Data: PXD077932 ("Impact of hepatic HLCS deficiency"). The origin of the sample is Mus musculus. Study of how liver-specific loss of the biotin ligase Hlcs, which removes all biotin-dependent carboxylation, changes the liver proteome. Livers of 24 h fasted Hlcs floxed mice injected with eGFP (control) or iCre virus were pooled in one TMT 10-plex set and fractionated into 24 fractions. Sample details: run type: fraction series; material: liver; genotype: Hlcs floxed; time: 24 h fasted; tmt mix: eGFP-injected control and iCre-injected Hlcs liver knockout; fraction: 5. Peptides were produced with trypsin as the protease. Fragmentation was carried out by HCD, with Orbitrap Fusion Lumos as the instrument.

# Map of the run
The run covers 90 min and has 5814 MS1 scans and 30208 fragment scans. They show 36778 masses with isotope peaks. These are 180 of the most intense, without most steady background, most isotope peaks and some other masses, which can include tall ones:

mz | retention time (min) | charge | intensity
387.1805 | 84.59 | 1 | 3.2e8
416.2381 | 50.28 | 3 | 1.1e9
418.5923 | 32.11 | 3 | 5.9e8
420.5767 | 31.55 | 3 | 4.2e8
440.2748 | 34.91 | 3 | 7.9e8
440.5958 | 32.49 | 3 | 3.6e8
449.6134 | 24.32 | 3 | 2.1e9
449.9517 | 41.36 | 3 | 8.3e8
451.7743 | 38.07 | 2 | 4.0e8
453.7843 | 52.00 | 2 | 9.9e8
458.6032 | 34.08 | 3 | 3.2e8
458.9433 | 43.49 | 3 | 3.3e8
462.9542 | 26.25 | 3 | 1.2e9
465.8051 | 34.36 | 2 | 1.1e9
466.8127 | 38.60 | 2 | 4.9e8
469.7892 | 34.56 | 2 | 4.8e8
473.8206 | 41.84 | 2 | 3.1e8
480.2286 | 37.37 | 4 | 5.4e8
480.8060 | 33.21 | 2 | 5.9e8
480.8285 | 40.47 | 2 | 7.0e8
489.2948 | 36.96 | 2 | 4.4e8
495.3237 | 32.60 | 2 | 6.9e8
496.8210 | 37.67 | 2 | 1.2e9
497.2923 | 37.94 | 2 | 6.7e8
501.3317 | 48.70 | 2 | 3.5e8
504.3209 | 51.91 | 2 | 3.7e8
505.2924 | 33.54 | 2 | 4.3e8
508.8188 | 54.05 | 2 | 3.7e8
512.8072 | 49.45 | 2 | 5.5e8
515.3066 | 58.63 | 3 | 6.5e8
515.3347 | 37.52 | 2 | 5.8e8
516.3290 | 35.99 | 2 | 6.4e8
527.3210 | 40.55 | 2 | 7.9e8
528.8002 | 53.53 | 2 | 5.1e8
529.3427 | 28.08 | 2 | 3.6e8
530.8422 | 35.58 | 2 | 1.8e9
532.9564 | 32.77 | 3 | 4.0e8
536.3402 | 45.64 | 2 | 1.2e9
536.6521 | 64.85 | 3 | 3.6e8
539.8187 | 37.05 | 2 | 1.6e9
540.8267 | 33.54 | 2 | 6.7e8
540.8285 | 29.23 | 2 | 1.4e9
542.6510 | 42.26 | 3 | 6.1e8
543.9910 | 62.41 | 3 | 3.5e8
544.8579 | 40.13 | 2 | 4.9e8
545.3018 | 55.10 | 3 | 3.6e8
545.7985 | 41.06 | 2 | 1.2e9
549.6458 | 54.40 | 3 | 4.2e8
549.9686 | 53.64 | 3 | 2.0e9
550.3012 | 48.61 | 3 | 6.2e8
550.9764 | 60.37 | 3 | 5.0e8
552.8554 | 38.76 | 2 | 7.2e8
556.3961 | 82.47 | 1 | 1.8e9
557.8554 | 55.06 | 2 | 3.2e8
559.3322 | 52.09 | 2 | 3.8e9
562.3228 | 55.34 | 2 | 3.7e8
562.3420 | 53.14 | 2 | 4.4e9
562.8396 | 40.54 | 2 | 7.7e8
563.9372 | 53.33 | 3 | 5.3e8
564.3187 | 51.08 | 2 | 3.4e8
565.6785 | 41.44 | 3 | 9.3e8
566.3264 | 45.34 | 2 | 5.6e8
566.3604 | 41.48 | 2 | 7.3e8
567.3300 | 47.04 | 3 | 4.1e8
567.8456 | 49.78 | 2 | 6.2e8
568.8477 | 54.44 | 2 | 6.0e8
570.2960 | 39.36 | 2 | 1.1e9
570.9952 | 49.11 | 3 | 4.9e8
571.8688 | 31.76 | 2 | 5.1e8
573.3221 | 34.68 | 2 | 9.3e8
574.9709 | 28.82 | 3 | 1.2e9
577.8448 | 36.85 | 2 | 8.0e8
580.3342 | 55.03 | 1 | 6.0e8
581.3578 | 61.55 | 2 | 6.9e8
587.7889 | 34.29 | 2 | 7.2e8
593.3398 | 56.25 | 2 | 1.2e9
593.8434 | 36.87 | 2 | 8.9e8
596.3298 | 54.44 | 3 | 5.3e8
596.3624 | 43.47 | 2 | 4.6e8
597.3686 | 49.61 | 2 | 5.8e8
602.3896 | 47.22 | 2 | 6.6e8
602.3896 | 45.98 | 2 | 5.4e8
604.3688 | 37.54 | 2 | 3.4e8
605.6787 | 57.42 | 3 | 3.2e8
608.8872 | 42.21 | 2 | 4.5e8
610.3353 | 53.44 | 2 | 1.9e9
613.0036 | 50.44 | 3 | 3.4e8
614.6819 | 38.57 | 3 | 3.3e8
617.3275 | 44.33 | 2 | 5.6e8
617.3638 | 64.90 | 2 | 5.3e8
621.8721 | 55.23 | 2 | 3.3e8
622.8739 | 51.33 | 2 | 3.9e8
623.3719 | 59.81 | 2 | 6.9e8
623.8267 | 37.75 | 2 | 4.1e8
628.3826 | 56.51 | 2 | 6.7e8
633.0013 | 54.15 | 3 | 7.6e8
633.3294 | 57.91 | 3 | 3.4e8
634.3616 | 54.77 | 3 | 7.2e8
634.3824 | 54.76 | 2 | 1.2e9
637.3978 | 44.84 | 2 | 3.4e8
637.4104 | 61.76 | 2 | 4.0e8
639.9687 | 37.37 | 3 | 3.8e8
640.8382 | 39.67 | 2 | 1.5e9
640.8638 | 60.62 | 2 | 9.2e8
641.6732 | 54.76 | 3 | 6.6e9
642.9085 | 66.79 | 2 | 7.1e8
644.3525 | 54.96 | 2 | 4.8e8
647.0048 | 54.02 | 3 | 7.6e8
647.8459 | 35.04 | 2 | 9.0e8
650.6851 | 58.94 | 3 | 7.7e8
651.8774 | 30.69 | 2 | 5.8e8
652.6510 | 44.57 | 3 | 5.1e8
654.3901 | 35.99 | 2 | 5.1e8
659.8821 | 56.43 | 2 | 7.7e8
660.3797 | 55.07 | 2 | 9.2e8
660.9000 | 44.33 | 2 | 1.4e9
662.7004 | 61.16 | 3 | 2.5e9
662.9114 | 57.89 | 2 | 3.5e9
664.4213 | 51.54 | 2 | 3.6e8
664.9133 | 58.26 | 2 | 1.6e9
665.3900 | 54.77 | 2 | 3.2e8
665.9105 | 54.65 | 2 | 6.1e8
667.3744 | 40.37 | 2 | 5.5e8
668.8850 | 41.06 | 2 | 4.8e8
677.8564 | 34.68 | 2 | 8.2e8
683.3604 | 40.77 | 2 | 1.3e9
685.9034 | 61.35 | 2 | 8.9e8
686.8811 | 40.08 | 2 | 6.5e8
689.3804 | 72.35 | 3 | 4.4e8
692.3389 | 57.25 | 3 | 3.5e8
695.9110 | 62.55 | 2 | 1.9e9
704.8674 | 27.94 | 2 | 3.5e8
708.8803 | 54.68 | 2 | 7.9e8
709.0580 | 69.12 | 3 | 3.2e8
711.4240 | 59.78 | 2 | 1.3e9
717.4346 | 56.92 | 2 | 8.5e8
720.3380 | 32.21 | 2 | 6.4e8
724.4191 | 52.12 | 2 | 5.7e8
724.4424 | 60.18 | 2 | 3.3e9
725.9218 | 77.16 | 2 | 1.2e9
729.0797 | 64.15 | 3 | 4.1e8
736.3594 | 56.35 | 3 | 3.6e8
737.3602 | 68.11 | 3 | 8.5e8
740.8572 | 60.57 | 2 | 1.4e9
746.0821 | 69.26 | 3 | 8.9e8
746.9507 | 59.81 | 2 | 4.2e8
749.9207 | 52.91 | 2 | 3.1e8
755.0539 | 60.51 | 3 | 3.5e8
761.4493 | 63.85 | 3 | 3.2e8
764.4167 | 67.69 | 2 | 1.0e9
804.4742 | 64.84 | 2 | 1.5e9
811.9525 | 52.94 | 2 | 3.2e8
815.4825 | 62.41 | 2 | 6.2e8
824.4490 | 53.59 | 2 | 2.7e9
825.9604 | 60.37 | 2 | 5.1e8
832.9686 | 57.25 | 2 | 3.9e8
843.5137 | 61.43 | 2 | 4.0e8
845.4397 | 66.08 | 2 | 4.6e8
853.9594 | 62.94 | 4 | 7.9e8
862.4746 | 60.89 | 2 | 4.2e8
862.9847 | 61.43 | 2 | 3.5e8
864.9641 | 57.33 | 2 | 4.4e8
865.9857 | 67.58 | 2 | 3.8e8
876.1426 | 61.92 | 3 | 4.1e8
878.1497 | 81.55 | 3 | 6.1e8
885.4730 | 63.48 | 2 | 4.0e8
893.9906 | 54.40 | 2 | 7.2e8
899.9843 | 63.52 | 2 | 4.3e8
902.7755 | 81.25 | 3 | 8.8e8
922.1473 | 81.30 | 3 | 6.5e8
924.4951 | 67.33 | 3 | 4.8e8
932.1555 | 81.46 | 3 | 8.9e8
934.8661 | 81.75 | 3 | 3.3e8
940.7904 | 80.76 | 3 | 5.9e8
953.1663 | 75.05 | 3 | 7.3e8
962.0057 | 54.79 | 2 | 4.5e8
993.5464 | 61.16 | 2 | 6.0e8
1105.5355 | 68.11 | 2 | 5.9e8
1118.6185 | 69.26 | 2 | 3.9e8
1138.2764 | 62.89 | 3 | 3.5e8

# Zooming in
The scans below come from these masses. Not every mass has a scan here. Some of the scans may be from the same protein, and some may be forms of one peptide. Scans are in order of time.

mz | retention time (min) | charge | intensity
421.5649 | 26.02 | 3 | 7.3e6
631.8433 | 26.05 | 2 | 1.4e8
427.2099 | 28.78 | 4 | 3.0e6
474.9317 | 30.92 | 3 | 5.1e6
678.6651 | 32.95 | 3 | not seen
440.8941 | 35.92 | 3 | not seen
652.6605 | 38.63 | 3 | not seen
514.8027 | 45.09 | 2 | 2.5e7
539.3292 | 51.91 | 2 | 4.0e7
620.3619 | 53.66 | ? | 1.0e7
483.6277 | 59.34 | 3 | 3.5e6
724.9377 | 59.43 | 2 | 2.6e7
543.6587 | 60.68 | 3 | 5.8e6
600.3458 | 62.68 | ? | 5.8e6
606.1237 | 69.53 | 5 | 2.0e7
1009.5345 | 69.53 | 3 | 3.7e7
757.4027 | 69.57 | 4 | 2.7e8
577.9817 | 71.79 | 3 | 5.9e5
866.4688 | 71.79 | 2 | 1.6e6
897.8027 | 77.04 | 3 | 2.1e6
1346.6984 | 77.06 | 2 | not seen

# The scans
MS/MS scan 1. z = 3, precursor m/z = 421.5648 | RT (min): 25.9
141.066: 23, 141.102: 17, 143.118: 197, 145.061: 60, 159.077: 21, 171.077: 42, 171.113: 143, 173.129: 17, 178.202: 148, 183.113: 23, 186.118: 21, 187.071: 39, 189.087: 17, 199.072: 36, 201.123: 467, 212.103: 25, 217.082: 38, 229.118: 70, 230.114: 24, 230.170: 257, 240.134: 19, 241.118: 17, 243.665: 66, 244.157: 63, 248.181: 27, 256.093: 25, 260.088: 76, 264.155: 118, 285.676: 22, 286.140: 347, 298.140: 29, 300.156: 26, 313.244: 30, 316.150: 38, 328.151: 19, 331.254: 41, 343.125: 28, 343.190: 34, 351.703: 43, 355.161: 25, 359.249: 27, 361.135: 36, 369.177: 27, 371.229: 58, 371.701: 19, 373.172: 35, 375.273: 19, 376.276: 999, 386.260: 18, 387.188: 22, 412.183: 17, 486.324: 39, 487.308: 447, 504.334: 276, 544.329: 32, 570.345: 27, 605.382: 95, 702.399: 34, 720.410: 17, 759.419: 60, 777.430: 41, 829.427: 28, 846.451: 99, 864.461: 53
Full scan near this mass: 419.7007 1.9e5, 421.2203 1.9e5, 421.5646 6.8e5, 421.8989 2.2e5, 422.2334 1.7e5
Possible sequences:
#1 VADISGDTQK(+229.16) | 99%
From: Staphylococcal nuclease domain-containing protein 1 (Snd1, Q78PY7)
Annotation:
141.066: 23 <n/a>, 141.102: 17 <n/a>, 143.118: 197 <a2>, 145.061: 60 <internal SG>, 159.077: 21 <internal AD-CO>, 171.077: 42 <n/a>, 171.113: 143 <b2>, 173.129: 17 <internal IS-CO>, 178.202: 148 <n/a>, 183.113: 23 <internal IS-H2O>, 186.118: 21 <n/a>, 187.071: 39 <internal AD>, 189.087: 17 <internal DT-CO>, 199.072: 36 <internal DT-H2O>, 201.123: 467 <internal IS>, 212.103: 25 <internal TQ-H2O>, 217.082: 38 <internal DT>, 229.118: 70 <internal DI>, 230.114: 24 <internal TQ>, 230.170: 257 <intact tag>, 240.134: 19 <n/a>, 241.118: 17 <n/a>, 243.665: 66 <n/a>, 244.157: 63 <y2-NH3²⁺>, 248.181: 27 <n/a>, 256.093: 25 <n/a>, 260.088: 76 <internal SGD>, 264.155: 118 <n/a>, 285.676: 22 <n/a>, 286.140: 347 <b3>, 298.140: 29 <internal DIS-H2O>, 300.156: 26 <internal ADI>, 313.244: 30 <n/a>, 316.150: 38 <internal DIS>, 328.151: 19 <n/a>, 331.254: 41 <n/a>, 343.125: 28 <n/a>, 343.190: 34 <n/a>, 351.703: 43 <y4-H2O²⁺>, 355.161: 25 <n/a>, 359.249: 27 <y1-NH3>, 361.135: 36 <internal SGDT>, 369.177: 27 <n/a>, 371.229: 58 <n/a>, 371.701: 19 <n/a>, 373.172: 35 <internal DISG>, 375.273: 19 <n/a>, 376.276: 999 <y1>, 386.260: 18 <n/a>, 387.188: 22 <internal ADIS>, 412.183: 17 <n/a>, 486.324: 39 <y2-H2O>, 487.308: 447 <y2-NH3>, 504.334: 276 <y2>, 544.329: 32 <n/a>, 570.345: 27 <n/a>, 605.382: 95 <y3>, 702.399: 34 <y4-H2O>, 720.410: 17 <y4>, 759.419: 60 <y5-H2O>, 777.430: 41 <y5>, 829.427: 28 <n/a>, 846.451: 99 <y6-H2O>, 864.461: 53 <y6>

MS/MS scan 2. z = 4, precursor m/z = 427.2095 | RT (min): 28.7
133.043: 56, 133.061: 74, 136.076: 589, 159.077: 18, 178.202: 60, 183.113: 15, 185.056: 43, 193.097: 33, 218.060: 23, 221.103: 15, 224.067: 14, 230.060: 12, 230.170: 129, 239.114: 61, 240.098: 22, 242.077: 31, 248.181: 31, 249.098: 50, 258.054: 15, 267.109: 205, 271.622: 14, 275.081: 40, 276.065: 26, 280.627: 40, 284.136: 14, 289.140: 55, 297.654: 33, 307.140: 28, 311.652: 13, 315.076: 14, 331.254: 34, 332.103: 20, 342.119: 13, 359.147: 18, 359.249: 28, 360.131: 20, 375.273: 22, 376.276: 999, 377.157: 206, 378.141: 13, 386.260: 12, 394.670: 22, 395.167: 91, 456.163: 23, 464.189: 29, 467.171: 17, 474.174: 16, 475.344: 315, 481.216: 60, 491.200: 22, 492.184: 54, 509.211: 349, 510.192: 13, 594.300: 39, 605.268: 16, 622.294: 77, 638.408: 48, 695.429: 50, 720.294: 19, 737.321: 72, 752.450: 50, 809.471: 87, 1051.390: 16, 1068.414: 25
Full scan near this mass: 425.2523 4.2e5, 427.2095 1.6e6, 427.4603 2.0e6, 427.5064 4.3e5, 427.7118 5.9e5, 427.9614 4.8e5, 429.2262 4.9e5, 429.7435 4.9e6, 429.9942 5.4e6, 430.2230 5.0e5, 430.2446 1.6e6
Possible sequences:
#1 HEQNIDC(+57.02)GGGYVK(+229.16) | 99%
From: Calreticulin (Calr, P14211)
Annotation:
133.043: 56 <immonium C(cam)>, 133.061: 74 <n/a>, 136.076: 589 <immonium Y>, 159.077: 18 <n/a>, 178.202: 60 <n/a>, 183.113: 15 <n/a>, 185.056: 43 <n/a>, 193.097: 33 <n/a>, 218.060: 23 <internal C(+57.02)G>, 221.103: 15 <n/a>, 224.067: 14 <n/a>, 230.060: 12 <n/a>, 230.170: 129 <intact tag>, 239.114: 61 <a2>, 240.098: 22 <n/a>, 242.077: 31 <n/a>, 248.181: 31 <n/a>, 249.098: 50 <b2-H2O>, 258.054: 15 <n/a>, 267.109: 205 <b2>, 271.622: 14 <n/a>, 275.081: 40 <internal C(+57.02)GG>, 276.065: 26 <internal DC(+57.02)>, 280.627: 40 <n/a>, 284.136: 14 <n/a>, 289.140: 55 <n/a>, 297.654: 33 <n/a>, 307.140: 28 <n/a>, 311.652: 13 <b5²⁺>, 315.076: 14 <n/a>, 331.254: 34 <n/a>, 332.103: 20 <internal C(+57.02)GGG>, 342.119: 13 <n/a>, 359.147: 18 <n/a>, 359.249: 28 <y1-NH3>, 360.131: 20 <n/a>, 375.273: 22 <n/a>, 376.276: 999 <y1>, 377.157: 206 <b3-H2O>, 378.141: 13 <b3-NH3>, 386.260: 12 <n/a>, 394.670: 22 <n/a>, 395.167: 91 <b3>, 456.163: 23 <n/a>, 464.189: 29 <n/a>, 467.171: 17 <n/a>, 474.174: 16 <n/a>, 475.344: 315 <y2>, 481.216: 60 <a4>, 491.200: 22 <b4-H2O>, 492.184: 54 <b4-NH3>, 509.211: 349 <b4>, 510.192: 13 <n/a>, 594.300: 39 <a5>, 605.268: 16 <b5-NH3>, 622.294: 77 <b5>, 638.408: 48 <y3>, 695.429: 50 <y4>, 720.294: 19 <b6-NH3>, 737.321: 72 <b6>, 752.450: 50 <y5>, 809.471: 87 <y6>, 1051.390: 16 <b10-NH3>, 1068.414: 25 <b10>

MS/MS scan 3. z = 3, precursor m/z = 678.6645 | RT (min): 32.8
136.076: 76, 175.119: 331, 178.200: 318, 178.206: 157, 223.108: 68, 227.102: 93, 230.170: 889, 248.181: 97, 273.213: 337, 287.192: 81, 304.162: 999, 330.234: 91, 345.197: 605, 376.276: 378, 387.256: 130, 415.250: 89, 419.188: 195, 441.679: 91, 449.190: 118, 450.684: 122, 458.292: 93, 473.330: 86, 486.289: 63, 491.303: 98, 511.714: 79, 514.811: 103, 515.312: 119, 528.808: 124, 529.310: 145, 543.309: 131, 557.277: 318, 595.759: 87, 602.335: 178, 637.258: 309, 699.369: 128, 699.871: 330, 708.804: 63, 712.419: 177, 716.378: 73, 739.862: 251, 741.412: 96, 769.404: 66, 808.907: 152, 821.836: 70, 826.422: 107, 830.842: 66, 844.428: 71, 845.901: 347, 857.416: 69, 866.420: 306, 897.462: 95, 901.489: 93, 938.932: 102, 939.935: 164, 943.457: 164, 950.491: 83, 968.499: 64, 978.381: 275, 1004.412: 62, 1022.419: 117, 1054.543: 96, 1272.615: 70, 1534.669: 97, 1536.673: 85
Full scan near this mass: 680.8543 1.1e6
Possible sequences:
#1 (+229.16)-DPDAAK(+229.16)PEDW(+31.99)DER | 90%
From: Calreticulin (Calr, P14211)
Annotation:
136.076: 76 <n/a>, 175.119: 331 <y1>, 178.200: 318 <n/a>, 178.206: 157 <n/a>, 223.108: 68 <n/a>, 227.102: 93 <n/a>, 230.170: 889 <intact tag>, 248.181: 97 <n/a>, 273.213: 337 <n/a>, 287.192: 81 <n/a>, 304.162: 999 <y2>, 330.234: 91 <n/a>, 345.197: 605 <b1>, 376.276: 378 <n/a>, 387.256: 130 <n/a>, 415.250: 89 <n/a>, 419.188: 195 <y3>, 441.679: 91 <n/a>, 449.190: 118 <n/a>, 450.684: 122 <n/a>, 458.292: 93 <n/a>, 473.330: 86 <n/a>, 486.289: 63 <n/a>, 491.303: 98 <n/a>, 511.714: 79 <n/a>, 514.811: 103 <n/a>, 515.312: 119 <n/a>, 528.808: 124 <b6²⁺>, 529.310: 145 <b6²⁺ M+1>, 543.309: 131 <n/a>, 557.277: 318 <b3>, 595.759: 87 <n/a>, 602.335: 178 <n/a>, 637.258: 309 <y4>, 699.369: 128 <b9²⁺>, 699.871: 330 <n/a>, 708.804: 63 <n/a>, 712.419: 177 <internal PDAAK(+229.16)>, 716.378: 73 <n/a>, 739.862: 251 <n/a>, 741.412: 96 <n/a>, 769.404: 66 <n/a>, 808.907: 152 <n/a>, 821.836: 70 <n/a>, 826.422: 107 <n/a>, 830.842: 66 <n/a>, 844.428: 71 <n/a>, 845.901: 347 <n/a>, 857.416: 69 <n/a>, 866.420: 306 <n/a>, 897.462: 95 <n/a>, 901.489: 93 <n/a>, 938.932: 102 <n/a>, 939.935: 164 <n/a>, 943.457: 164 <n/a>, 950.491: 83 <n/a>, 968.499: 64 <n/a>, 978.381: 275 <y7>, 1004.412: 62 <n/a>, 1022.419: 117 <n/a>, 1054.543: 96 <n/a>, 1272.615: 70 <n/a>, 1534.669: 97 <n/a>, 1536.673: 85 <n/a>

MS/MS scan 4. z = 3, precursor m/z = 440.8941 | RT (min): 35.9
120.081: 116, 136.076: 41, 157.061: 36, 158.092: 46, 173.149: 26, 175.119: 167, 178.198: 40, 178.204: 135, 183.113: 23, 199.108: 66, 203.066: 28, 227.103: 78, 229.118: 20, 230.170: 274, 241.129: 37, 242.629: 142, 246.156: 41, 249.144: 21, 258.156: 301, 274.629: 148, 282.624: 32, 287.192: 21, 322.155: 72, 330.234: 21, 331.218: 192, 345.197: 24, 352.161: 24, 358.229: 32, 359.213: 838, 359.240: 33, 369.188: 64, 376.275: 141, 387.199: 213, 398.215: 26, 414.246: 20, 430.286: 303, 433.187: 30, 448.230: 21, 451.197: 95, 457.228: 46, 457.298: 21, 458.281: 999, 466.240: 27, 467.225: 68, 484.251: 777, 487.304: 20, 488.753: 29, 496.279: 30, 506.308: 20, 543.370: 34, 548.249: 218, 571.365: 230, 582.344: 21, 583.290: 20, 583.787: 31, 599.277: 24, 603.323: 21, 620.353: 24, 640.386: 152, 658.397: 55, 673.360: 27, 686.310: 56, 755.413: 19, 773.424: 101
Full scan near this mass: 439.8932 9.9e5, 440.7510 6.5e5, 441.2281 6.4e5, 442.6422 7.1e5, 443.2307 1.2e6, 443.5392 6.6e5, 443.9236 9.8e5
Possible sequences:
#1 (+229.16)-EVLSDPEM(+15.99)R | 99%
From: DnaJ homolog subfamily C member 3 (Dnajc3, Q91YW3)
Annotation:
120.081: 116 <n/a>, 136.076: 41 <n/a>, 157.061: 36 <n/a>, 158.092: 46 <y1-NH3>, 173.149: 26 <n/a>, 175.119: 167 <y1>, 178.198: 40 <n/a>, 178.204: 135 <n/a>, 183.113: 23 <n/a>, 199.108: 66 <internal PE-CO>, 203.066: 28 <internal SD>, 227.103: 78 <internal PE>, 229.118: 20 <n/a>, 230.170: 274 <intact tag>, 241.129: 37 <n/a>, 242.629: 142 <y4-CH4SO²⁺>, 246.156: 41 <n/a>, 249.144: 21 <n/a>, 258.156: 301 <y2-CH4SO>, 274.629: 148 <y4²⁺>, 282.624: 32 <n/a>, 287.192: 21 <n/a>, 322.155: 72 <y2>, 330.234: 21 <n/a>, 331.218: 192 <a1>, 345.197: 24 <n/a>, 352.161: 24 <n/a>, 358.229: 32 <n/a>, 359.213: 838 <b1>, 359.240: 33 <n/a>, 369.188: 64 <n/a>, 376.275: 141 <n/a>, 387.199: 213 <y3-CH4SO>, 398.215: 26 <n/a>, 414.246: 20 <n/a>, 430.286: 303 <a2>, 433.187: 30 <y3-H2O>, 448.230: 21 <n/a>, 451.197: 95 <y3>, 457.228: 46 <n/a>, 457.298: 21 <n/a>, 458.281: 999 <b2>, 466.240: 27 <n/a>, 467.225: 68 <n/a>, 484.251: 777 <y4-CH4SO>, 487.304: 20 <n/a>, 488.753: 29 <n/a>, 496.279: 30 <n/a>, 506.308: 20 <n/a>, 543.370: 34 <a3>, 548.249: 218 <y4>, 571.365: 230 <b3>, 582.344: 21 <n/a>, 583.290: 20 <n/a>, 583.787: 31 <n/a>, 599.277: 24 <y5-CH4SO>, 603.323: 21 <n/a>, 620.353: 24 <n/a>, 640.386: 152 <b4-H2O>, 658.397: 55 <b4>, 673.360: 27 <n/a>, 686.310: 56 <y6-CH4SO>, 755.413: 19 <b5-H2O>, 773.424: 101 <b5>

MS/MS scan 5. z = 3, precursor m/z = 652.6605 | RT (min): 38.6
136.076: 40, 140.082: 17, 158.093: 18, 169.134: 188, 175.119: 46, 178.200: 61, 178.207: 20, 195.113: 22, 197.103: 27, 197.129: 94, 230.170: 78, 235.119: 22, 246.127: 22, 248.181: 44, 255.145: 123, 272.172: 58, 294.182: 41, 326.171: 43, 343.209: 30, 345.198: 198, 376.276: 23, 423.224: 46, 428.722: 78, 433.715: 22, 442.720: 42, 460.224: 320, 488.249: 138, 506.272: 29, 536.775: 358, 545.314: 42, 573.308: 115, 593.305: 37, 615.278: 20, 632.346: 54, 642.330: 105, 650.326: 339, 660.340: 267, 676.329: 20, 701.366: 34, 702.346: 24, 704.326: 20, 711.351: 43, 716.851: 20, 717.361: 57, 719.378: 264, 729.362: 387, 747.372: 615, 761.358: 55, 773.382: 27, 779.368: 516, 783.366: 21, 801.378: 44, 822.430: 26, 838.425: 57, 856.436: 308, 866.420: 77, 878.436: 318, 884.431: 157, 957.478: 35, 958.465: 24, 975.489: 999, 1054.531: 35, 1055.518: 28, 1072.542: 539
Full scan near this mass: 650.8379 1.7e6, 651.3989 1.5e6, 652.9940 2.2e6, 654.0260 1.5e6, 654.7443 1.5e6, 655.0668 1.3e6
Possible sequences:
#1 (+229.16)-N(+0.98)DISSHPPVEGSYAPR | 99%
From: Staphylococcal nuclease domain-containing protein 1 (Snd1, Q78PY7)
Annotation:
136.076: 40 <immonium Y>, 140.082: 17 <n/a>, 158.093: 18 <y1-NH3>, 169.134: 188 <internal PV-CO>, 175.119: 46 <y1>, 178.200: 61 <n/a>, 178.207: 20 <n/a>, 195.113: 22 <internal PP>, 197.103: 27 <n/a>, 197.129: 94 <internal PV>, 230.170: 78 <intact tag>, 235.119: 22 <internal HP>, 246.127: 22 <n/a>, 248.181: 44 <n/a>, 255.145: 123 <y2-NH3>, 272.172: 58 <y2>, 294.182: 41 <internal PPV>, 326.171: 43 <internal PVE>, 343.209: 30 <y3>, 345.198: 198 <b1>, 376.276: 23 <n/a>, 423.224: 46 <internal PPVE>, 428.722: 78 <n/a>, 433.715: 22 <b6-H2O²⁺>, 442.720: 42 <b6²⁺>, 460.224: 320 <b2>, 488.249: 138 <y9²⁺>, 506.272: 29 <y4>, 536.775: 358 <y10²⁺>, 545.314: 42 <a3>, 573.308: 115 <b3>, 593.305: 37 <y5>, 615.278: 20 <n/a>, 632.346: 54 <a4>, 642.330: 105 <b4-H2O>, 650.326: 339 <y6>, 660.340: 267 <b4>, 676.329: 20 <n/a>, 701.366: 34 <n/a>, 702.346: 24 <n/a>, 704.326: 20 <n/a>, 711.351: 43 <n/a>, 716.851: 20 <b12-H2O²⁺>, 717.361: 57 <n/a>, 719.378: 264 <a5>, 729.362: 387 <b5-H2O>, 747.372: 615 <b5>, 761.358: 55 <y7-H2O>, 773.382: 27 <n/a>, 779.368: 516 <y7>, 783.366: 21 <n/a>, 801.378: 44 <n/a>, 822.430: 26 <n/a>, 838.425: 57 <n/a>, 856.436: 308 <a6>, 866.420: 77 <b6-H2O>, 878.436: 318 <y8>, 884.431: 157 <b6>, 957.478: 35 <y9-H2O>, 958.465: 24 <y9-NH3>, 975.489: 999 <y9>, 1054.531: 35 <y10-H2O>, 1055.518: 28 <y10-NH3>, 1072.542: 539 <y10>

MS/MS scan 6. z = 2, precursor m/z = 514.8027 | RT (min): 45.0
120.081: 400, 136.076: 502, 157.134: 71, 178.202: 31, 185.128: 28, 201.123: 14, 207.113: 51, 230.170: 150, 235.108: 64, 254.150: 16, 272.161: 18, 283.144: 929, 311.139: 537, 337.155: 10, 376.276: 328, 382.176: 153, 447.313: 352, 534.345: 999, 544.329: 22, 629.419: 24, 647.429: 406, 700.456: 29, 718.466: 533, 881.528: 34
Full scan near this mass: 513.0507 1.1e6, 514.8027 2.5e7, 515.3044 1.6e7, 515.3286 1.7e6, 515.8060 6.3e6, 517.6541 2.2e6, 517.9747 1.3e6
Possible sequences:
#1 FYALSAK(+229.16) | 99%
From: Calreticulin (Calr, P14211)
Annotation:
120.081: 400 <immonium F>, 136.076: 502 <immonium Y>, 157.134: 71 <internal AL-CO>, 178.202: 31 <n/a>, 185.128: 28 <internal AL>, 201.123: 14 <internal LS>, 207.113: 51 <internal YA-CO>, 230.170: 150 <intact tag>, 235.108: 64 <internal YA>, 254.150: 16 <internal ALS-H2O>, 272.161: 18 <internal ALS>, 283.144: 929 <a2>, 311.139: 537 <b2>, 337.155: 10 <n/a>, 376.276: 328 <y1>, 382.176: 153 <b3>, 447.313: 352 <y2>, 534.345: 999 <y3>, 544.329: 22 <n/a>, 629.419: 24 <y4-H2O>, 647.429: 406 <y4>, 700.456: 29 <y5-H2O>, 718.466: 533 <y5>, 881.528: 34 <y6>

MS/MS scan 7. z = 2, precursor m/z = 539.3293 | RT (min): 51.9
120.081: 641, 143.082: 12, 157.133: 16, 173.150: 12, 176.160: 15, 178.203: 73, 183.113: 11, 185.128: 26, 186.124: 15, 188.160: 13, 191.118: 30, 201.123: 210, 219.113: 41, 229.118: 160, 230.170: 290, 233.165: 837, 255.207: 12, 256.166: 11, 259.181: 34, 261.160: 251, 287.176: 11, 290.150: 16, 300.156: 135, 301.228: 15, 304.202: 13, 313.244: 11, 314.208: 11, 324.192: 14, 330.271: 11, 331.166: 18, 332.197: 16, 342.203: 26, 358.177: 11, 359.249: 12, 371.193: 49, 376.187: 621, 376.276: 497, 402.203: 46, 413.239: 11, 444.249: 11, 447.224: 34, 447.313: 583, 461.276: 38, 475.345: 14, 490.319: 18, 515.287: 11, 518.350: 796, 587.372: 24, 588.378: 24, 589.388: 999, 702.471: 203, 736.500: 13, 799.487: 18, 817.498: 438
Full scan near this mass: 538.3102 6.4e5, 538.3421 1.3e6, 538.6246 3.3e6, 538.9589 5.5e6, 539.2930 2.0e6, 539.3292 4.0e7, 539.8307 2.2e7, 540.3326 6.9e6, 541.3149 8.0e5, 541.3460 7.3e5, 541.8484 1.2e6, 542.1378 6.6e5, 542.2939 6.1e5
Possible sequences:
#1 FIDIAAAK(+229.16) | 99%
From: DnaJ homolog subfamily C member 3 (Dnajc3, Q91YW3)
Annotation:
120.081: 641 <immonium F>, 143.082: 12 <internal AA>, 157.133: 16 <internal IA-CO>, 173.150: 12 <n/a>, 176.160: 15 <n/a>, 178.203: 73 <n/a>, 183.113: 11 <n/a>, 185.128: 26 <internal IA>, 186.124: 15 <n/a>, 188.160: 13 <n/a>, 191.118: 30 <n/a>, 201.123: 210 <internal ID-CO>, 219.113: 41 <n/a>, 229.118: 160 <internal ID>, 230.170: 290 <intact tag>, 233.165: 837 <a2>, 255.207: 12 <n/a>, 256.166: 11 <internal IAA>, 259.181: 34 <n/a>, 261.160: 251 <b2>, 287.176: 11 <n/a>, 290.150: 16 <n/a>, 300.156: 135 <internal DIA>, 301.228: 15 <n/a>, 304.202: 13 <n/a>, 313.244: 11 <n/a>, 314.208: 11 <n/a>, 324.192: 14 <n/a>, 330.271: 11 <n/a>, 331.166: 18 <n/a>, 332.197: 16 <n/a>, 342.203: 26 <internal IDI>, 358.177: 11 <b3-H2O>, 359.249: 12 <y1-NH3>, 371.193: 49 <internal DIAA>, 376.187: 621 <b3>, 376.276: 497 <y1>, 402.203: 46 <n/a>, 413.239: 11 <internal IDIA>, 444.249: 11 <n/a>, 447.224: 34 <n/a>, 447.313: 583 <y2>, 461.276: 38 <n/a>, 475.345: 14 <n/a>, 490.319: 18 <n/a>, 515.287: 11 <n/a>, 518.350: 796 <y3>, 587.372: 24 <n/a>, 588.378: 24 <n/a>, 589.388: 999 <y4>, 702.471: 203 <y5>, 736.500: 13 <n/a>, 799.487: 18 <y6-H2O>, 817.498: 438 <y6>

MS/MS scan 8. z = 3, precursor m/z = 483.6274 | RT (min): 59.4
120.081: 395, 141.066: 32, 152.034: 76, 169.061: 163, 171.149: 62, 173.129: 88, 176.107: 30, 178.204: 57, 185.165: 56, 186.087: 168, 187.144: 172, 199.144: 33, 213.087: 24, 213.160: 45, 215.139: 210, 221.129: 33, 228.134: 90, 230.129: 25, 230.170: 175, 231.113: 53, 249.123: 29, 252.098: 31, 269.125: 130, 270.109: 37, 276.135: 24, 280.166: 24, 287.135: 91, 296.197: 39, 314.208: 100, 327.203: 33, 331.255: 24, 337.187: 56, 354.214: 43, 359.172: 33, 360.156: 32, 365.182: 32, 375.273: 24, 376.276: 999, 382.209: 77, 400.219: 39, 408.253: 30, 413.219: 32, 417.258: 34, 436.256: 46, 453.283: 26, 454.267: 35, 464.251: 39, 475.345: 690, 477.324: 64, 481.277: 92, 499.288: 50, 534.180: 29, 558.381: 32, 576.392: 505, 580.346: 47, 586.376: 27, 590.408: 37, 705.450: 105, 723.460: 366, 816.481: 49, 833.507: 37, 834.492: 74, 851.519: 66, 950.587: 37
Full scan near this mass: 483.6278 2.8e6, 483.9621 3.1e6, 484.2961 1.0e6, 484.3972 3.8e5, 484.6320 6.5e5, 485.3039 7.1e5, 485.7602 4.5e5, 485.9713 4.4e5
Possible sequences:
#1 GQTLVVQFTVK(+229.16) | 99%
From: Calreticulin (Calr, P14211)
Annotation:
120.081: 395 <immonium F>, 141.066: 32 <n/a>, 152.034: 76 <n/a>, 169.061: 163 <b2-NH3>, 171.149: 62 <internal VV-CO>, 173.129: 88 <n/a>, 176.107: 30 <n/a>, 178.204: 57 <n/a>, 185.165: 56 <internal LV-CO>, 186.087: 168 <b2>, 187.144: 172 <internal TL-CO>, 199.144: 33 <internal VV>, 213.087: 24 <n/a>, 213.160: 45 <internal LV>, 215.139: 210 <internal TL>, 221.129: 33 <internal FT-CO>, 228.134: 90 <internal VQ>, 230.129: 25 <n/a>, 230.170: 175 <intact tag>, 231.113: 53 <internal FT-H2O>, 249.123: 29 <internal FT>, 252.098: 31 <n/a>, 269.125: 130 <b3-H2O>, 270.109: 37 <b3-NH3>, 276.135: 24 <internal QF>, 280.166: 24 <n/a>, 287.135: 91 <b3>, 296.197: 39 <internal TLV-H2O>, 314.208: 100 <internal TLV>, 327.203: 33 <internal VVQ>, 331.255: 24 <n/a>, 337.187: 56 <n/a>, 354.214: 43 <n/a>, 359.172: 33 <n/a>, 360.156: 32 <n/a>, 365.182: 32 <n/a>, 375.273: 24 <n/a>, 376.276: 999 <y1>, 382.209: 77 <b4-H2O>, 400.219: 39 <b4>, 408.253: 30 <n/a>, 413.219: 32 <n/a>, 417.258: 34 <y5-H2O²⁺>, 436.256: 46 <n/a>, 453.283: 26 <n/a>, 454.267: 35 <n/a>, 464.251: 39 <n/a>, 475.345: 690 <y2>, 477.324: 64 <n/a>, 481.277: 92 <b5-H2O>, 499.288: 50 <b5>, 534.180: 29 <n/a>, 558.381: 32 <y3-H2O>, 576.392: 505 <y3>, 580.346: 47 <b6-H2O>, 586.376: 27 <n/a>, 590.408: 37 <n/a>, 705.450: 105 <y4-H2O>, 723.460: 366 <y4>, 816.481: 49 <n/a>, 833.507: 37 <y5-H2O>, 834.492: 74 <y5-NH3>, 851.519: 66 <y5>, 950.587: 37 <y6>

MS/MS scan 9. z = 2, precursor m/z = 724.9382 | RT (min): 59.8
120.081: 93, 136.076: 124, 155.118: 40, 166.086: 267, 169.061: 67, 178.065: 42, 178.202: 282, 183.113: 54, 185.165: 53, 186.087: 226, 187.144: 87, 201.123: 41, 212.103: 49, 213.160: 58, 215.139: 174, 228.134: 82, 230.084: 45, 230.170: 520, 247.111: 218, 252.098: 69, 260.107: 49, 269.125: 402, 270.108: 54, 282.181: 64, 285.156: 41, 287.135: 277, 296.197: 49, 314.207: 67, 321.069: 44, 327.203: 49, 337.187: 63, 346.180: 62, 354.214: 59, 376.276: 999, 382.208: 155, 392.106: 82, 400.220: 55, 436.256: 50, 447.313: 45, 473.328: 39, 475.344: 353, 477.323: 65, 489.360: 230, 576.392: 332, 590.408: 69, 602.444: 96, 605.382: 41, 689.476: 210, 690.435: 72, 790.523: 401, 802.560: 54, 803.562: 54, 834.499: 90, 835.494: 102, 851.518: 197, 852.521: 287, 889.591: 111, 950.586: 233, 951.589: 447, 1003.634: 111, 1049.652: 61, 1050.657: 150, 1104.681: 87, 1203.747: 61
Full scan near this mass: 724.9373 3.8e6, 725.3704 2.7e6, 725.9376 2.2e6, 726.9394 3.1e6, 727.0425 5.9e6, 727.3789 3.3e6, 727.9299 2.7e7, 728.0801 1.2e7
Same neutral mass as scan 8, at another charge and at about the same time. The peaks in common include scan 8's b2, b3, b4, y1, y2, y3, y5 and y6.
Possible sequences:
#1 GQTLVVQFTVK(+229.16) | 99%
From: Calreticulin (Calr, P14211)
Annotation:
120.081: 93 <immonium F>, 136.076: 124 <n/a>, 155.118: 40 <n/a>, 166.086: 267 <n/a>, 169.061: 67 <b2-NH3>, 178.065: 42 <n/a>, 178.202: 282 <n/a>, 183.113: 54 <n/a>, 185.165: 53 <n/a>, 186.087: 226 <b2>, 187.144: 87 <n/a>, 201.123: 41 <n/a>, 212.103: 49 <n/a>, 213.160: 58 <n/a>, 215.139: 174 <n/a>, 228.134: 82 <n/a>, 230.084: 45 <n/a>, 230.170: 520 <intact tag>, 247.111: 218 <n/a>, 252.098: 69 <n/a>, 260.107: 49 <n/a>, 269.125: 402 <b3-H2O>, 270.108: 54 <b3-NH3>, 282.181: 64 <n/a>, 285.156: 41 <n/a>, 287.135: 277 <b3>, 296.197: 49 <internal TLV-H2O>, 314.207: 67 <internal TLV>, 321.069: 44 <n/a>, 327.203: 49 <internal VVQ>, 337.187: 63 <n/a>, 346.180: 62 <n/a>, 354.214: 59 <n/a>, 376.276: 999 <y1>, 382.208: 155 <b4-H2O>, 392.106: 82 <n/a>, 400.220: 55 <b4>, 436.256: 50 <n/a>, 447.313: 45 <n/a>, 473.328: 39 <n/a>, 475.344: 353 <y2>, 477.323: 65 <n/a>, 489.360: 230 <n/a>, 576.392: 332 <y3>, 590.408: 69 <n/a>, 602.444: 96 <n/a>, 605.382: 41 <n/a>, 689.476: 210 <n/a>, 690.435: 72 <n/a>, 790.523: 401 <n/a>, 802.560: 54 <n/a>, 803.562: 54 <n/a>, 834.499: 90 <y5-NH3>, 835.494: 102 <n/a>, 851.518: 197 <y5>, 852.521: 287 <n/a>, 889.591: 111 <n/a>, 950.586: 233 <y6>, 951.589: 447 <n/a>, 1003.634: 111 <n/a>, 1049.652: 61 <y7>, 1050.657: 150 <n/a>, 1104.681: 87 <n/a>, 1203.747: 61 <n/a>

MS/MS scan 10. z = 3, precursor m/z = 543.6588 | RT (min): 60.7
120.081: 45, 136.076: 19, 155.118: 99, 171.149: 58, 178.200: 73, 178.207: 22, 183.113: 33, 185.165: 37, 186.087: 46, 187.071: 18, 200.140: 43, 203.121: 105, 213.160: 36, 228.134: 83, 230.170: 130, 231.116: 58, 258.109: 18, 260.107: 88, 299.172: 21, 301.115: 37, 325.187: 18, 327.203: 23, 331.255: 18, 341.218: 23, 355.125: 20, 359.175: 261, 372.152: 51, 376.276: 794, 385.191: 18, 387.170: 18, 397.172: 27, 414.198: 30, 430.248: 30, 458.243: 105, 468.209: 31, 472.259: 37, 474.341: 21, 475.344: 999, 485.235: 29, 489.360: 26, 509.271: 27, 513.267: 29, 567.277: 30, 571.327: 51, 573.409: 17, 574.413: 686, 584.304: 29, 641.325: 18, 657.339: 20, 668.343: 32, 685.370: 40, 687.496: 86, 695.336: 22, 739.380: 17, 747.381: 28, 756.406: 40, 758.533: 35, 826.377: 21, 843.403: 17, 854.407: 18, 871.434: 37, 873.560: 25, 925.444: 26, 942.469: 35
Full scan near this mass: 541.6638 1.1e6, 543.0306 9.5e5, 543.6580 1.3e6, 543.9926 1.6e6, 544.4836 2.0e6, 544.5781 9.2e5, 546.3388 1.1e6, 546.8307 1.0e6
Possible sequences:
#1 VMQVLNADAIVVK(+229.16) | 99%
From: Staphylococcal nuclease domain-containing protein 1 (Snd1, Q78PY7)
Annotation:
120.081: 45 <n/a>, 136.076: 19 <n/a>, 155.118: 99 <n/a>, 171.149: 58 <n/a>, 178.200: 73 <n/a>, 178.207: 22 <n/a>, 183.113: 33 <n/a>, 185.165: 37 <internal VL-CO>, 186.087: 46 <internal NA>, 187.071: 18 <internal AD>, 200.140: 43 <internal QV-CO>, 203.121: 105 <a2>, 213.160: 36 <internal VL>, 228.134: 83 <internal QV>, 230.170: 130 <intact tag>, 231.116: 58 <b2>, 258.109: 18 <internal ADA>, 260.107: 88 <internal MQ>, 299.172: 21 <internal LNA>, 301.115: 37 <internal NAD>, 325.187: 18 <n/a>, 327.203: 23 <internal VLN>, 331.255: 18 <n/a>, 341.218: 23 <internal QVL>, 355.125: 20 <n/a>, 359.175: 261 <b3>, 372.152: 51 <internal NADA>, 376.276: 794 <y1>, 385.191: 18 <n/a>, 387.170: 18 <n/a>, 397.172: 27 <n/a>, 414.198: 30 <internal LNAD>, 430.248: 30 <a4>, 458.243: 105 <b4>, 468.209: 31 <n/a>, 472.259: 37 <internal MQVL>, 474.341: 21 <n/a>, 475.344: 999 <y2>, 485.235: 29 <n/a>, 489.360: 26 <n/a>, 509.271: 27 <n/a>, 513.267: 29 <n/a>, 567.277: 30 <n/a>, 571.327: 51 <b5>, 573.409: 17 <n/a>, 574.413: 686 <y3>, 584.304: 29 <n/a>, 641.325: 18 <n/a>, 657.339: 20 <n/a>, 668.343: 32 <b6-NH3>, 685.370: 40 <b6>, 687.496: 86 <y4>, 695.336: 22 <n/a>, 739.380: 17 <b7-NH3>, 747.381: 28 <n/a>, 756.406: 40 <b7>, 758.533: 35 <y5>, 826.377: 21 <n/a>, 843.403: 17 <n/a>, 854.407: 18 <b8-NH3>, 871.434: 37 <b8>, 873.560: 25 <y6>, 925.444: 26 <b9-NH3>, 942.469: 35 <b9>

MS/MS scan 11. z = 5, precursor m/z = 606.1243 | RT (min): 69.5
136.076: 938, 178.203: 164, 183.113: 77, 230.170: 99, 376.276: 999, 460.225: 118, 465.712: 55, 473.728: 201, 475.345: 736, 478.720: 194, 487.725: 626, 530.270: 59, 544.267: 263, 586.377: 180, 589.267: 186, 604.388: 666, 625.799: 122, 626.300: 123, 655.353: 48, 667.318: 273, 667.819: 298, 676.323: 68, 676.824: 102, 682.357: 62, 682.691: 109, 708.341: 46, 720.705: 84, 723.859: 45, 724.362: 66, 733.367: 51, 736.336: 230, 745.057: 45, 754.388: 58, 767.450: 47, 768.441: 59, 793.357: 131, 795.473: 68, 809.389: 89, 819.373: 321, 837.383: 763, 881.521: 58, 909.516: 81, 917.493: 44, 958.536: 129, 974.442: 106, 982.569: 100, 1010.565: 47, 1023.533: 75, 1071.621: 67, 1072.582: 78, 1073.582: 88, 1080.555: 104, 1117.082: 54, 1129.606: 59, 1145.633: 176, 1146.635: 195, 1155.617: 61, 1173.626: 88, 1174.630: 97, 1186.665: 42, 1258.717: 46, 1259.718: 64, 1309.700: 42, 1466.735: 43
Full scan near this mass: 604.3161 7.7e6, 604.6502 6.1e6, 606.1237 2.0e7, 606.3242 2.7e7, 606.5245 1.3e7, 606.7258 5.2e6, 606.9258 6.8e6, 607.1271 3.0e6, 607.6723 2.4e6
Possible sequences:
#1 (+229.16)-DDEFTHLYTLIVRPDNTYEVK(+229.16) | 99%
From: Calreticulin (Calr, P14211)
Annotation:
136.076: 938 <immonium Y>, 178.203: 164 <n/a>, 183.113: 77 <n/a>, 230.170: 99 <intact tag>, 376.276: 999 <y1>, 460.225: 118 <b2>, 465.712: 55 <n/a>, 473.728: 201 <n/a>, 475.345: 736 <y2>, 478.720: 194 <b6-H2O²⁺>, 487.725: 626 <b6²⁺>, 530.270: 59 <n/a>, 544.267: 263 <b7²⁺>, 586.377: 180 <y3-H2O>, 589.267: 186 <b3>, 604.388: 666 <y3>, 625.799: 122 <b8²⁺>, 626.300: 123 <b8²⁺ M+1>, 655.353: 48 <n/a>, 667.318: 273 <b9-H2O²⁺>, 667.819: 298 <b9-H2O²⁺ M+1>, 676.323: 68 <b9²⁺>, 676.824: 102 <b9²⁺ M+1>, 682.357: 62 <b15³⁺>, 682.691: 109 <b15³⁺ M+1>, 708.341: 46 <a4>, 720.705: 84 <n/a>, 723.859: 45 <b10-H2O²⁺>, 724.362: 66 <b10-H2O²⁺ M+1>, 733.367: 51 <n/a>, 736.336: 230 <b4>, 745.057: 45 <n/a>, 754.388: 58 <n/a>, 767.450: 47 <y4>, 768.441: 59 <n/a>, 793.357: 131 <n/a>, 795.473: 68 <n/a>, 809.389: 89 <a5>, 819.373: 321 <b5-H2O>, 837.383: 763 <b5>, 881.521: 58 <n/a>, 909.516: 81 <n/a>, 917.493: 44 <n/a>, 958.536: 129 <n/a>, 974.442: 106 <b6>, 982.569: 100 <n/a>, 1010.565: 47 <n/a>, 1023.533: 75 <n/a>, 1071.621: 67 <n/a>, 1072.582: 78 <n/a>, 1073.582: 88 <n/a>, 1080.555: 104 <n/a>, 1117.082: 54 <n/a>, 1129.606: 59 <n/a>, 1145.633: 176 <n/a>, 1146.635: 195 <n/a>, 1155.617: 61 <n/a>, 1173.626: 88 <n/a>, 1174.630: 97 <n/a>, 1186.665: 42 <n/a>, 1258.717: 46 <n/a>, 1259.718: 64 <n/a>, 1309.700: 42 <n/a>, 1466.735: 43 <n/a>

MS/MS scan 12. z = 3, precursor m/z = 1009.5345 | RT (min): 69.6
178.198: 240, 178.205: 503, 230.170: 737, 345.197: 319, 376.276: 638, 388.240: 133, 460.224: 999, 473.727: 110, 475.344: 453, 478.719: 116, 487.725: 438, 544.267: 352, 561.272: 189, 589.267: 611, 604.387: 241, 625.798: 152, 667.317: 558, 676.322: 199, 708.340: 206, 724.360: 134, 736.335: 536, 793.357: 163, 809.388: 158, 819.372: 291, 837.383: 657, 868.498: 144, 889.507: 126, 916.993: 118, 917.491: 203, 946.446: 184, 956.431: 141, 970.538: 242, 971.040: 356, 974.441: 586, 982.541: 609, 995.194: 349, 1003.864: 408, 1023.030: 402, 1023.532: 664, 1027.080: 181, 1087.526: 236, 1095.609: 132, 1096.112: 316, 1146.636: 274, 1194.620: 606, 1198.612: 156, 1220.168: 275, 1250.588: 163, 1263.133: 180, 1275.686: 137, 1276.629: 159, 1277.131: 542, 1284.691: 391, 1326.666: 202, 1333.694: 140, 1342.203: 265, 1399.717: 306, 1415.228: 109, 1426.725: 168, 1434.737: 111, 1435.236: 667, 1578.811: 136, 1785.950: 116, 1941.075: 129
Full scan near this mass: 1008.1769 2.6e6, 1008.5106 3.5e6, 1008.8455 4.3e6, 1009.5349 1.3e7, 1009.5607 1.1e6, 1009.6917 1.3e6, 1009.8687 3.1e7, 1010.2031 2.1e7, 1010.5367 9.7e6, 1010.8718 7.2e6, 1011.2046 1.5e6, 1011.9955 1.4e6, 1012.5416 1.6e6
Same neutral mass as scan 11, in a different charge state and at about the same time. The peaks in common include scan 11's b6, b6²⁺, b7²⁺, b8²⁺, b9²⁺, y1, y2 and y3.
Possible sequences:
#1 (+229.16)-DDEFTHLYTLIVRPDNTYEVK(+229.16) | 99%
From: Calreticulin (Calr, P14211)
Annotation:
178.198: 240 <n/a>, 178.205: 503 <n/a>, 230.170: 737 <intact tag>, 345.197: 319 <b1>, 376.276: 638 <y1>, 388.240: 133 <n/a>, 460.224: 999 <b2>, 473.727: 110 <n/a>, 475.344: 453 <y2>, 478.719: 116 <b6-H2O²⁺>, 487.725: 438 <b6²⁺>, 544.267: 352 <b7²⁺>, 561.272: 189 <a3>, 589.267: 611 <b3>, 604.387: 241 <y3>, 625.798: 152 <b8²⁺>, 667.317: 558 <b9-H2O²⁺>, 676.322: 199 <b9²⁺>, 708.340: 206 <a4>, 724.360: 134 <n/a>, 736.335: 536 <b4>, 793.357: 163 <n/a>, 809.388: 158 <a5>, 819.372: 291 <b5-H2O>, 837.383: 657 <b5>, 868.498: 144 <y5>, 889.507: 126 <n/a>, 916.993: 118 <b13²⁺>, 917.491: 203 <b13²⁺ M+1>, 946.446: 184 <a6>, 956.431: 141 <b6-H2O>, 970.538: 242 <y14²⁺>, 971.040: 356 <y14²⁺ M+1>, 974.441: 586 <b6>, 982.541: 609 <y6>, 995.194: 349 <n/a>, 1003.864: 408 <parent-NH3³⁺>, 1023.030: 402 <b15²⁺>, 1023.532: 664 <b15²⁺ M+1>, 1027.080: 181 <y15²⁺>, 1087.526: 236 <b7>, 1095.609: 132 <y16²⁺>, 1096.112: 316 <y16²⁺ M+1>, 1146.636: 274 <n/a>, 1194.620: 606 <y8>, 1198.612: 156 <n/a>, 1220.168: 275 <n/a>, 1250.588: 163 <b8>, 1263.133: 180 <n/a>, 1275.686: 137 <y19-NH3²⁺>, 1276.629: 159 <b19²⁺>, 1277.131: 542 <n/a>, 1284.691: 391 <n/a>, 1326.666: 202 <n/a>, 1333.694: 140 <y9-NH3>, 1342.203: 265 <n/a>, 1399.717: 306 <n/a>, 1415.228: 109 <n/a>, 1426.725: 168 <n/a>, 1434.737: 111 <n/a>, 1435.236: 667 <n/a>, 1578.811: 136 <n/a>, 1785.950: 116 <n/a>, 1941.075: 129 <n/a>

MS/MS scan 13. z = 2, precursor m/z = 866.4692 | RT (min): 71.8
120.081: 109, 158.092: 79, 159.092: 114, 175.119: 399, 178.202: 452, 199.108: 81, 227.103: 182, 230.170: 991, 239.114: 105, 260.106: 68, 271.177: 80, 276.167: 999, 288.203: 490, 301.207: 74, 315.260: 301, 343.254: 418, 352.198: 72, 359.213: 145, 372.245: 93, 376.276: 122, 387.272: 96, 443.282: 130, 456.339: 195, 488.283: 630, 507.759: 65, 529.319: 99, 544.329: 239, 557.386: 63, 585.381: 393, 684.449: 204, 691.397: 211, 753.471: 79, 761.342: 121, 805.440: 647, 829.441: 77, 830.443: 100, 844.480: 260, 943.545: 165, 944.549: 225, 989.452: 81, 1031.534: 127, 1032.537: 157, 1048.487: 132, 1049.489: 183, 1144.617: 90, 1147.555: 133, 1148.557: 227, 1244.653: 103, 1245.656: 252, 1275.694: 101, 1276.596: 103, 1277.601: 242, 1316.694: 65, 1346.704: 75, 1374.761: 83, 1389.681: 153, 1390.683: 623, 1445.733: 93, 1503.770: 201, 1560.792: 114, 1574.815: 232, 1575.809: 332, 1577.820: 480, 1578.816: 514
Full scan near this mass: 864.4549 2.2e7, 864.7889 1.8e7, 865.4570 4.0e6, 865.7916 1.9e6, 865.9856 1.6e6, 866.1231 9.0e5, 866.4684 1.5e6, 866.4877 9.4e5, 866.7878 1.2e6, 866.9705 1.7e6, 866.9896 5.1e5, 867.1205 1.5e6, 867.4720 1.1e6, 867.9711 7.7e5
Possible sequences:
#1 (+229.16)-ILEVC(+57.02)VWDAELR | 99%
From: DnaJ homolog subfamily C member 3 (Dnajc3, Q91YW3)
Annotation:
120.081: 109 <n/a>, 158.092: 79 <y1-NH3>, 159.092: 114 <immonium W>, 175.119: 399 <y1>, 178.202: 452 <n/a>, 199.108: 81 <n/a>, 227.103: 182 <n/a>, 230.170: 991 <intact tag>, 239.114: 105 <n/a>, 260.106: 68 <n/a>, 271.177: 80 <y2-NH3>, 276.167: 999 <n/a>, 288.203: 490 <y2>, 301.207: 74 <n/a>, 315.260: 301 <a1>, 343.254: 418 <b1>, 352.198: 72 <n/a>, 359.213: 145 <n/a>, 372.245: 93 <n/a>, 376.276: 122 <n/a>, 387.272: 96 <n/a>, 443.282: 130 <n/a>, 456.339: 195 <b2>, 488.283: 630 <y4>, 507.759: 65 <n/a>, 529.319: 99 <n/a>, 544.329: 239 <n/a>, 557.386: 63 <a3>, 585.381: 393 <b3>, 684.449: 204 <b4>, 691.397: 211 <n/a>, 753.471: 79 <n/a>, 761.342: 121 <n/a>, 805.440: 647 <n/a>, 829.441: 77 <n/a>, 830.443: 100 <n/a>, 844.480: 260 <b5>, 943.545: 165 <b6>, 944.549: 225 <n/a>, 989.452: 81 <n/a>, 1031.534: 127 <n/a>, 1032.537: 157 <n/a>, 1048.487: 132 <y8>, 1049.489: 183 <n/a>, 1144.617: 90 <n/a>, 1147.555: 133 <y9>, 1148.557: 227 <n/a>, 1244.653: 103 <b8>, 1245.656: 252 <n/a>, 1275.694: 101 <n/a>, 1276.596: 103 <y10>, 1277.601: 242 <n/a>, 1316.694: 65 <n/a>, 1346.704: 75 <n/a>, 1374.761: 83 <n/a>, 1389.681: 153 <y11>, 1390.683: 623 <n/a>, 1445.733: 93 <n/a>, 1503.770: 201 <n/a>, 1560.792: 114 <n/a>, 1574.815: 232 <n/a>, 1575.809: 332 <n/a>, 1577.820: 480 <n/a>, 1578.816: 514 <n/a>

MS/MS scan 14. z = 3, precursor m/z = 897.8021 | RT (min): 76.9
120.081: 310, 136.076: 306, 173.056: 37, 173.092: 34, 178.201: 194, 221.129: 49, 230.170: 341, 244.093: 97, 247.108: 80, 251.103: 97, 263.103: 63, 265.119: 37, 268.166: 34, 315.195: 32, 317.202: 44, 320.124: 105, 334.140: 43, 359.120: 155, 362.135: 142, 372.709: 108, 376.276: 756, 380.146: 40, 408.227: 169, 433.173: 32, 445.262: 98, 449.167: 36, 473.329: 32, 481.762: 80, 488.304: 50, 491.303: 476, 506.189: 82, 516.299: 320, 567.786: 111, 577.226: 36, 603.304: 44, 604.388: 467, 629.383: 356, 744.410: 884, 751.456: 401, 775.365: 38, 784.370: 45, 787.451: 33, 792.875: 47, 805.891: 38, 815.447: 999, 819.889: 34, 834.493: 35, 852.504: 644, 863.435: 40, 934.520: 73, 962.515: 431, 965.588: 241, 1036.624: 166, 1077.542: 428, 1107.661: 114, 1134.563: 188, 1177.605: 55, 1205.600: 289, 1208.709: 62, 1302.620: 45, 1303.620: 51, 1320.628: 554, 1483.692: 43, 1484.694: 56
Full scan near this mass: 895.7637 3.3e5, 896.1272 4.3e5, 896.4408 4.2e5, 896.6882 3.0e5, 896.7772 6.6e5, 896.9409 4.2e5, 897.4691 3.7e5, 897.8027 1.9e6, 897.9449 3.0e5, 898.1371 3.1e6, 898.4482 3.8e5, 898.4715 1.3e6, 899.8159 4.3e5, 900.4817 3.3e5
Possible sequences:
#1 (+229.16)-SQALDAFDGADYTAAITFLDK(+229.16) | 99%
From: DnaJ homolog subfamily C member 3 (Dnajc3, Q91YW3)
Annotation:
120.081: 310 <immonium F>, 136.076: 306 <immonium Y>, 173.056: 37 <internal DG>, 173.092: 34 <internal TA>, 178.201: 194 <n/a>, 221.129: 49 <n/a>, 230.170: 341 <intact tag>, 244.093: 97 <internal DGA>, 247.108: 80 <internal YT-H2O>, 251.103: 97 <n/a>, 263.103: 63 <internal FD>, 265.119: 37 <internal YT>, 268.166: 34 <n/a>, 315.195: 32 <n/a>, 317.202: 44 <b1>, 320.124: 105 <internal FDG>, 334.140: 43 <internal DAF>, 359.120: 155 <internal DGAD>, 362.135: 142 <internal DYT-H2O>, 372.709: 108 <n/a>, 376.276: 756 <y1>, 380.146: 40 <internal DYT>, 408.227: 169 <n/a>, 433.173: 32 <n/a>, 445.262: 98 <b2>, 449.167: 36 <internal DAFD>, 473.329: 32 <n/a>, 481.762: 80 <n/a>, 488.304: 50 <a3>, 491.303: 476 <y2>, 506.189: 82 <n/a>, 516.299: 320 <b3>, 567.786: 111 <n/a>, 577.226: 36 <n/a>, 603.304: 44 <n/a>, 604.388: 467 <y3>, 629.383: 356 <b4>, 744.410: 884 <b5>, 751.456: 401 <y4>, 775.365: 38 <n/a>, 784.370: 45 <n/a>, 787.451: 33 <a6>, 792.875: 47 <n/a>, 805.891: 38 <n/a>, 815.447: 999 <b6>, 819.889: 34 <n/a>, 834.493: 35 <y5-H2O>, 852.504: 644 <y5>, 863.435: 40 <n/a>, 934.520: 73 <a7>, 962.515: 431 <b7>, 965.588: 241 <y6>, 1036.624: 166 <y7>, 1077.542: 428 <b8>, 1107.661: 114 <y8>, 1134.563: 188 <b9>, 1177.605: 55 <a10>, 1205.600: 289 <b10>, 1208.709: 62 <y9>, 1302.620: 45 <b11-H2O>, 1303.620: 51 <b11-H2O M+1>, 1320.628: 554 <b11>, 1483.692: 43 <b12>, 1484.694: 56 <b12 M+1>

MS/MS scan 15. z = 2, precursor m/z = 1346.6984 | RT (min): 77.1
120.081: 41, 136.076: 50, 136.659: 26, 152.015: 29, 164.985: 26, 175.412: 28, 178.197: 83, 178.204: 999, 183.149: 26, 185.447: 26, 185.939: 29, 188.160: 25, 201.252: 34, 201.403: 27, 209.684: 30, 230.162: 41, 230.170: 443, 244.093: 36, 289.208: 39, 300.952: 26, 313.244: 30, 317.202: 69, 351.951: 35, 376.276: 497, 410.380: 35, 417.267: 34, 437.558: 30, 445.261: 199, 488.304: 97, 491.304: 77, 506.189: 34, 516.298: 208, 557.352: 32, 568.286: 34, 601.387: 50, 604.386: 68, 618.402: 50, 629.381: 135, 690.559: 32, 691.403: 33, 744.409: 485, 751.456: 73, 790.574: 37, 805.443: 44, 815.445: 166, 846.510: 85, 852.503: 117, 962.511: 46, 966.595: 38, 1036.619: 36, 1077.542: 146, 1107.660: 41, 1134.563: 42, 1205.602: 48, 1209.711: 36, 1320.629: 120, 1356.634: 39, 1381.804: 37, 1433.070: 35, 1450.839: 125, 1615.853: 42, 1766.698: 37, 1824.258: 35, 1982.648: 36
Possible sequences:
#1 (+229.16)-SQALDAFDGADYTAAITFLDK(+229.16) selected as M+1 | 99%
From: DnaJ homolog subfamily C member 3 (Dnajc3, Q91YW3)
Annotation:
120.081: 41 <immonium F>, 136.076: 50 <immonium Y>, 136.659: 26 <n/a>, 152.015: 29 <n/a>, 164.985: 26 <n/a>, 175.412: 28 <n/a>, 178.197: 83 <n/a>, 178.204: 999 <n/a>, 183.149: 26 <n/a>, 185.447: 26 <n/a>, 185.939: 29 <n/a>, 188.160: 25 <n/a>, 201.252: 34 <n/a>, 201.403: 27 <n/a>, 209.684: 30 <n/a>, 230.162: 41 <n/a>, 230.170: 443 <intact tag>, 244.093: 36 <internal DGA>, 289.208: 39 <a1>, 300.952: 26 <n/a>, 313.244: 30 <n/a>, 317.202: 69 <b1>, 351.951: 35 <n/a>, 376.276: 497 <y1>, 410.380: 35 <n/a>, 417.267: 34 <a2>, 437.558: 30 <n/a>, 445.261: 199 <b2>, 488.304: 97 <a3>, 491.304: 77 <y2>, 506.189: 34 <n/a>, 516.298: 208 <b3>, 557.352: 32 <n/a>, 568.286: 34 <n/a>, 601.387: 50 <a4>, 604.386: 68 <y3>, 618.402: 50 <n/a>, 629.381: 135 <b4>, 690.559: 32 <n/a>, 691.403: 33 <n/a>, 744.409: 485 <b5>, 751.456: 73 <y4>, 790.574: 37 <n/a>, 805.443: 44 <n/a>, 815.445: 166 <b6>, 846.510: 85 <n/a>, 852.503: 117 <y5>, 962.511: 46 <b7>, 966.595: 38 <n/a>, 1036.619: 36 <y7>, 1077.542: 146 <b8>, 1107.660: 41 <y8>, 1134.563: 42 <b9>, 1205.602: 48 <b10>, 1209.711: 36 <n/a>, 1320.629: 120 <b11>, 1356.634: 39 <n/a>, 1381.804: 37 <n/a>, 1433.070: 35 <n/a>, 1450.839: 125 <n/a>, 1615.853: 42 <n/a>, 1766.698: 37 <n/a>, 1824.258: 35 <n/a>, 1982.648: 36 <n/a>

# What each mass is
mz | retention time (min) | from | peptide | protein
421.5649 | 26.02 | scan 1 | VADISGDTQK(+229.16) | Snd1
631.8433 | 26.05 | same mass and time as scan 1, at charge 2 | VADISGDTQK(+229.16) | Snd1
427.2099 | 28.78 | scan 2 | HEQNIDC(+57.02)GGGYVK(+229.16) | Calr
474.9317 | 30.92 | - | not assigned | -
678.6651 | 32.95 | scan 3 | (+229.16)-DPDAAK(+229.16)PEDW(+31.99)DER | Calr
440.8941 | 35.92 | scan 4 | (+229.16)-EVLSDPEM(+15.99)R | Dnajc3
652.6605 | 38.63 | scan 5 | (+229.16)-N(+0.98)DISSHPPVEGSYAPR | Snd1
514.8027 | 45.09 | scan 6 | FYALSAK(+229.16) | Calr
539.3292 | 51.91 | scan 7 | FIDIAAAK(+229.16) | Dnajc3
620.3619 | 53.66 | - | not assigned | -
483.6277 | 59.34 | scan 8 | GQTLVVQFTVK(+229.16) | Calr
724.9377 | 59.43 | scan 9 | GQTLVVQFTVK(+229.16) | Calr
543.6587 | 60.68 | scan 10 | VMQVLNADAIVVK(+229.16) | Snd1
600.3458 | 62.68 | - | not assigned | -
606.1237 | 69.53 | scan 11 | (+229.16)-DDEFTHLYTLIVRPDNTYEVK(+229.16) | Calr
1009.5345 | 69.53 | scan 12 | (+229.16)-DDEFTHLYTLIVRPDNTYEVK(+229.16) | Calr
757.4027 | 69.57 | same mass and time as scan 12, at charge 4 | (+229.16)-DDEFTHLYTLIVRPDNTYEVK(+229.16) | Calr
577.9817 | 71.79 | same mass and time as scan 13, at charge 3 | (+229.16)-ILEVC(+57.02)VWDAELR | Dnajc3
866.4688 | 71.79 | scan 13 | (+229.16)-ILEVC(+57.02)VWDAELR | Dnajc3
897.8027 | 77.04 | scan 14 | (+229.16)-SQALDAFDGADYTAAITFLDK(+229.16) | Dnajc3
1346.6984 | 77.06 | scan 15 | (+229.16)-SQALDAFDGADYTAAITFLDK(+229.16) selected as M+1 | Dnajc3

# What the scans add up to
- Scans 1, 5 and 10: 3 peptides of Staphylococcal nuclease domain-containing protein 1 (Snd1, Q78PY7). These scans cover residues 347-359, 504-513 and 716-731 of its 910 residues.
- Scans 2, 3, 6, 8, 9, 11 and 12: 5 peptides of Calreticulin (Calr, P14211). These scans cover residues 74-80, 88-111, 165-185 and 210-222 of its 416 residues.
- Scans 4, 7, 13, 14 and 15: 4 peptides of DnaJ homolog subfamily C member 3 (Dnajc3, Q91YW3). These scans cover residues 159-191 and 439-455 of its 504 residues.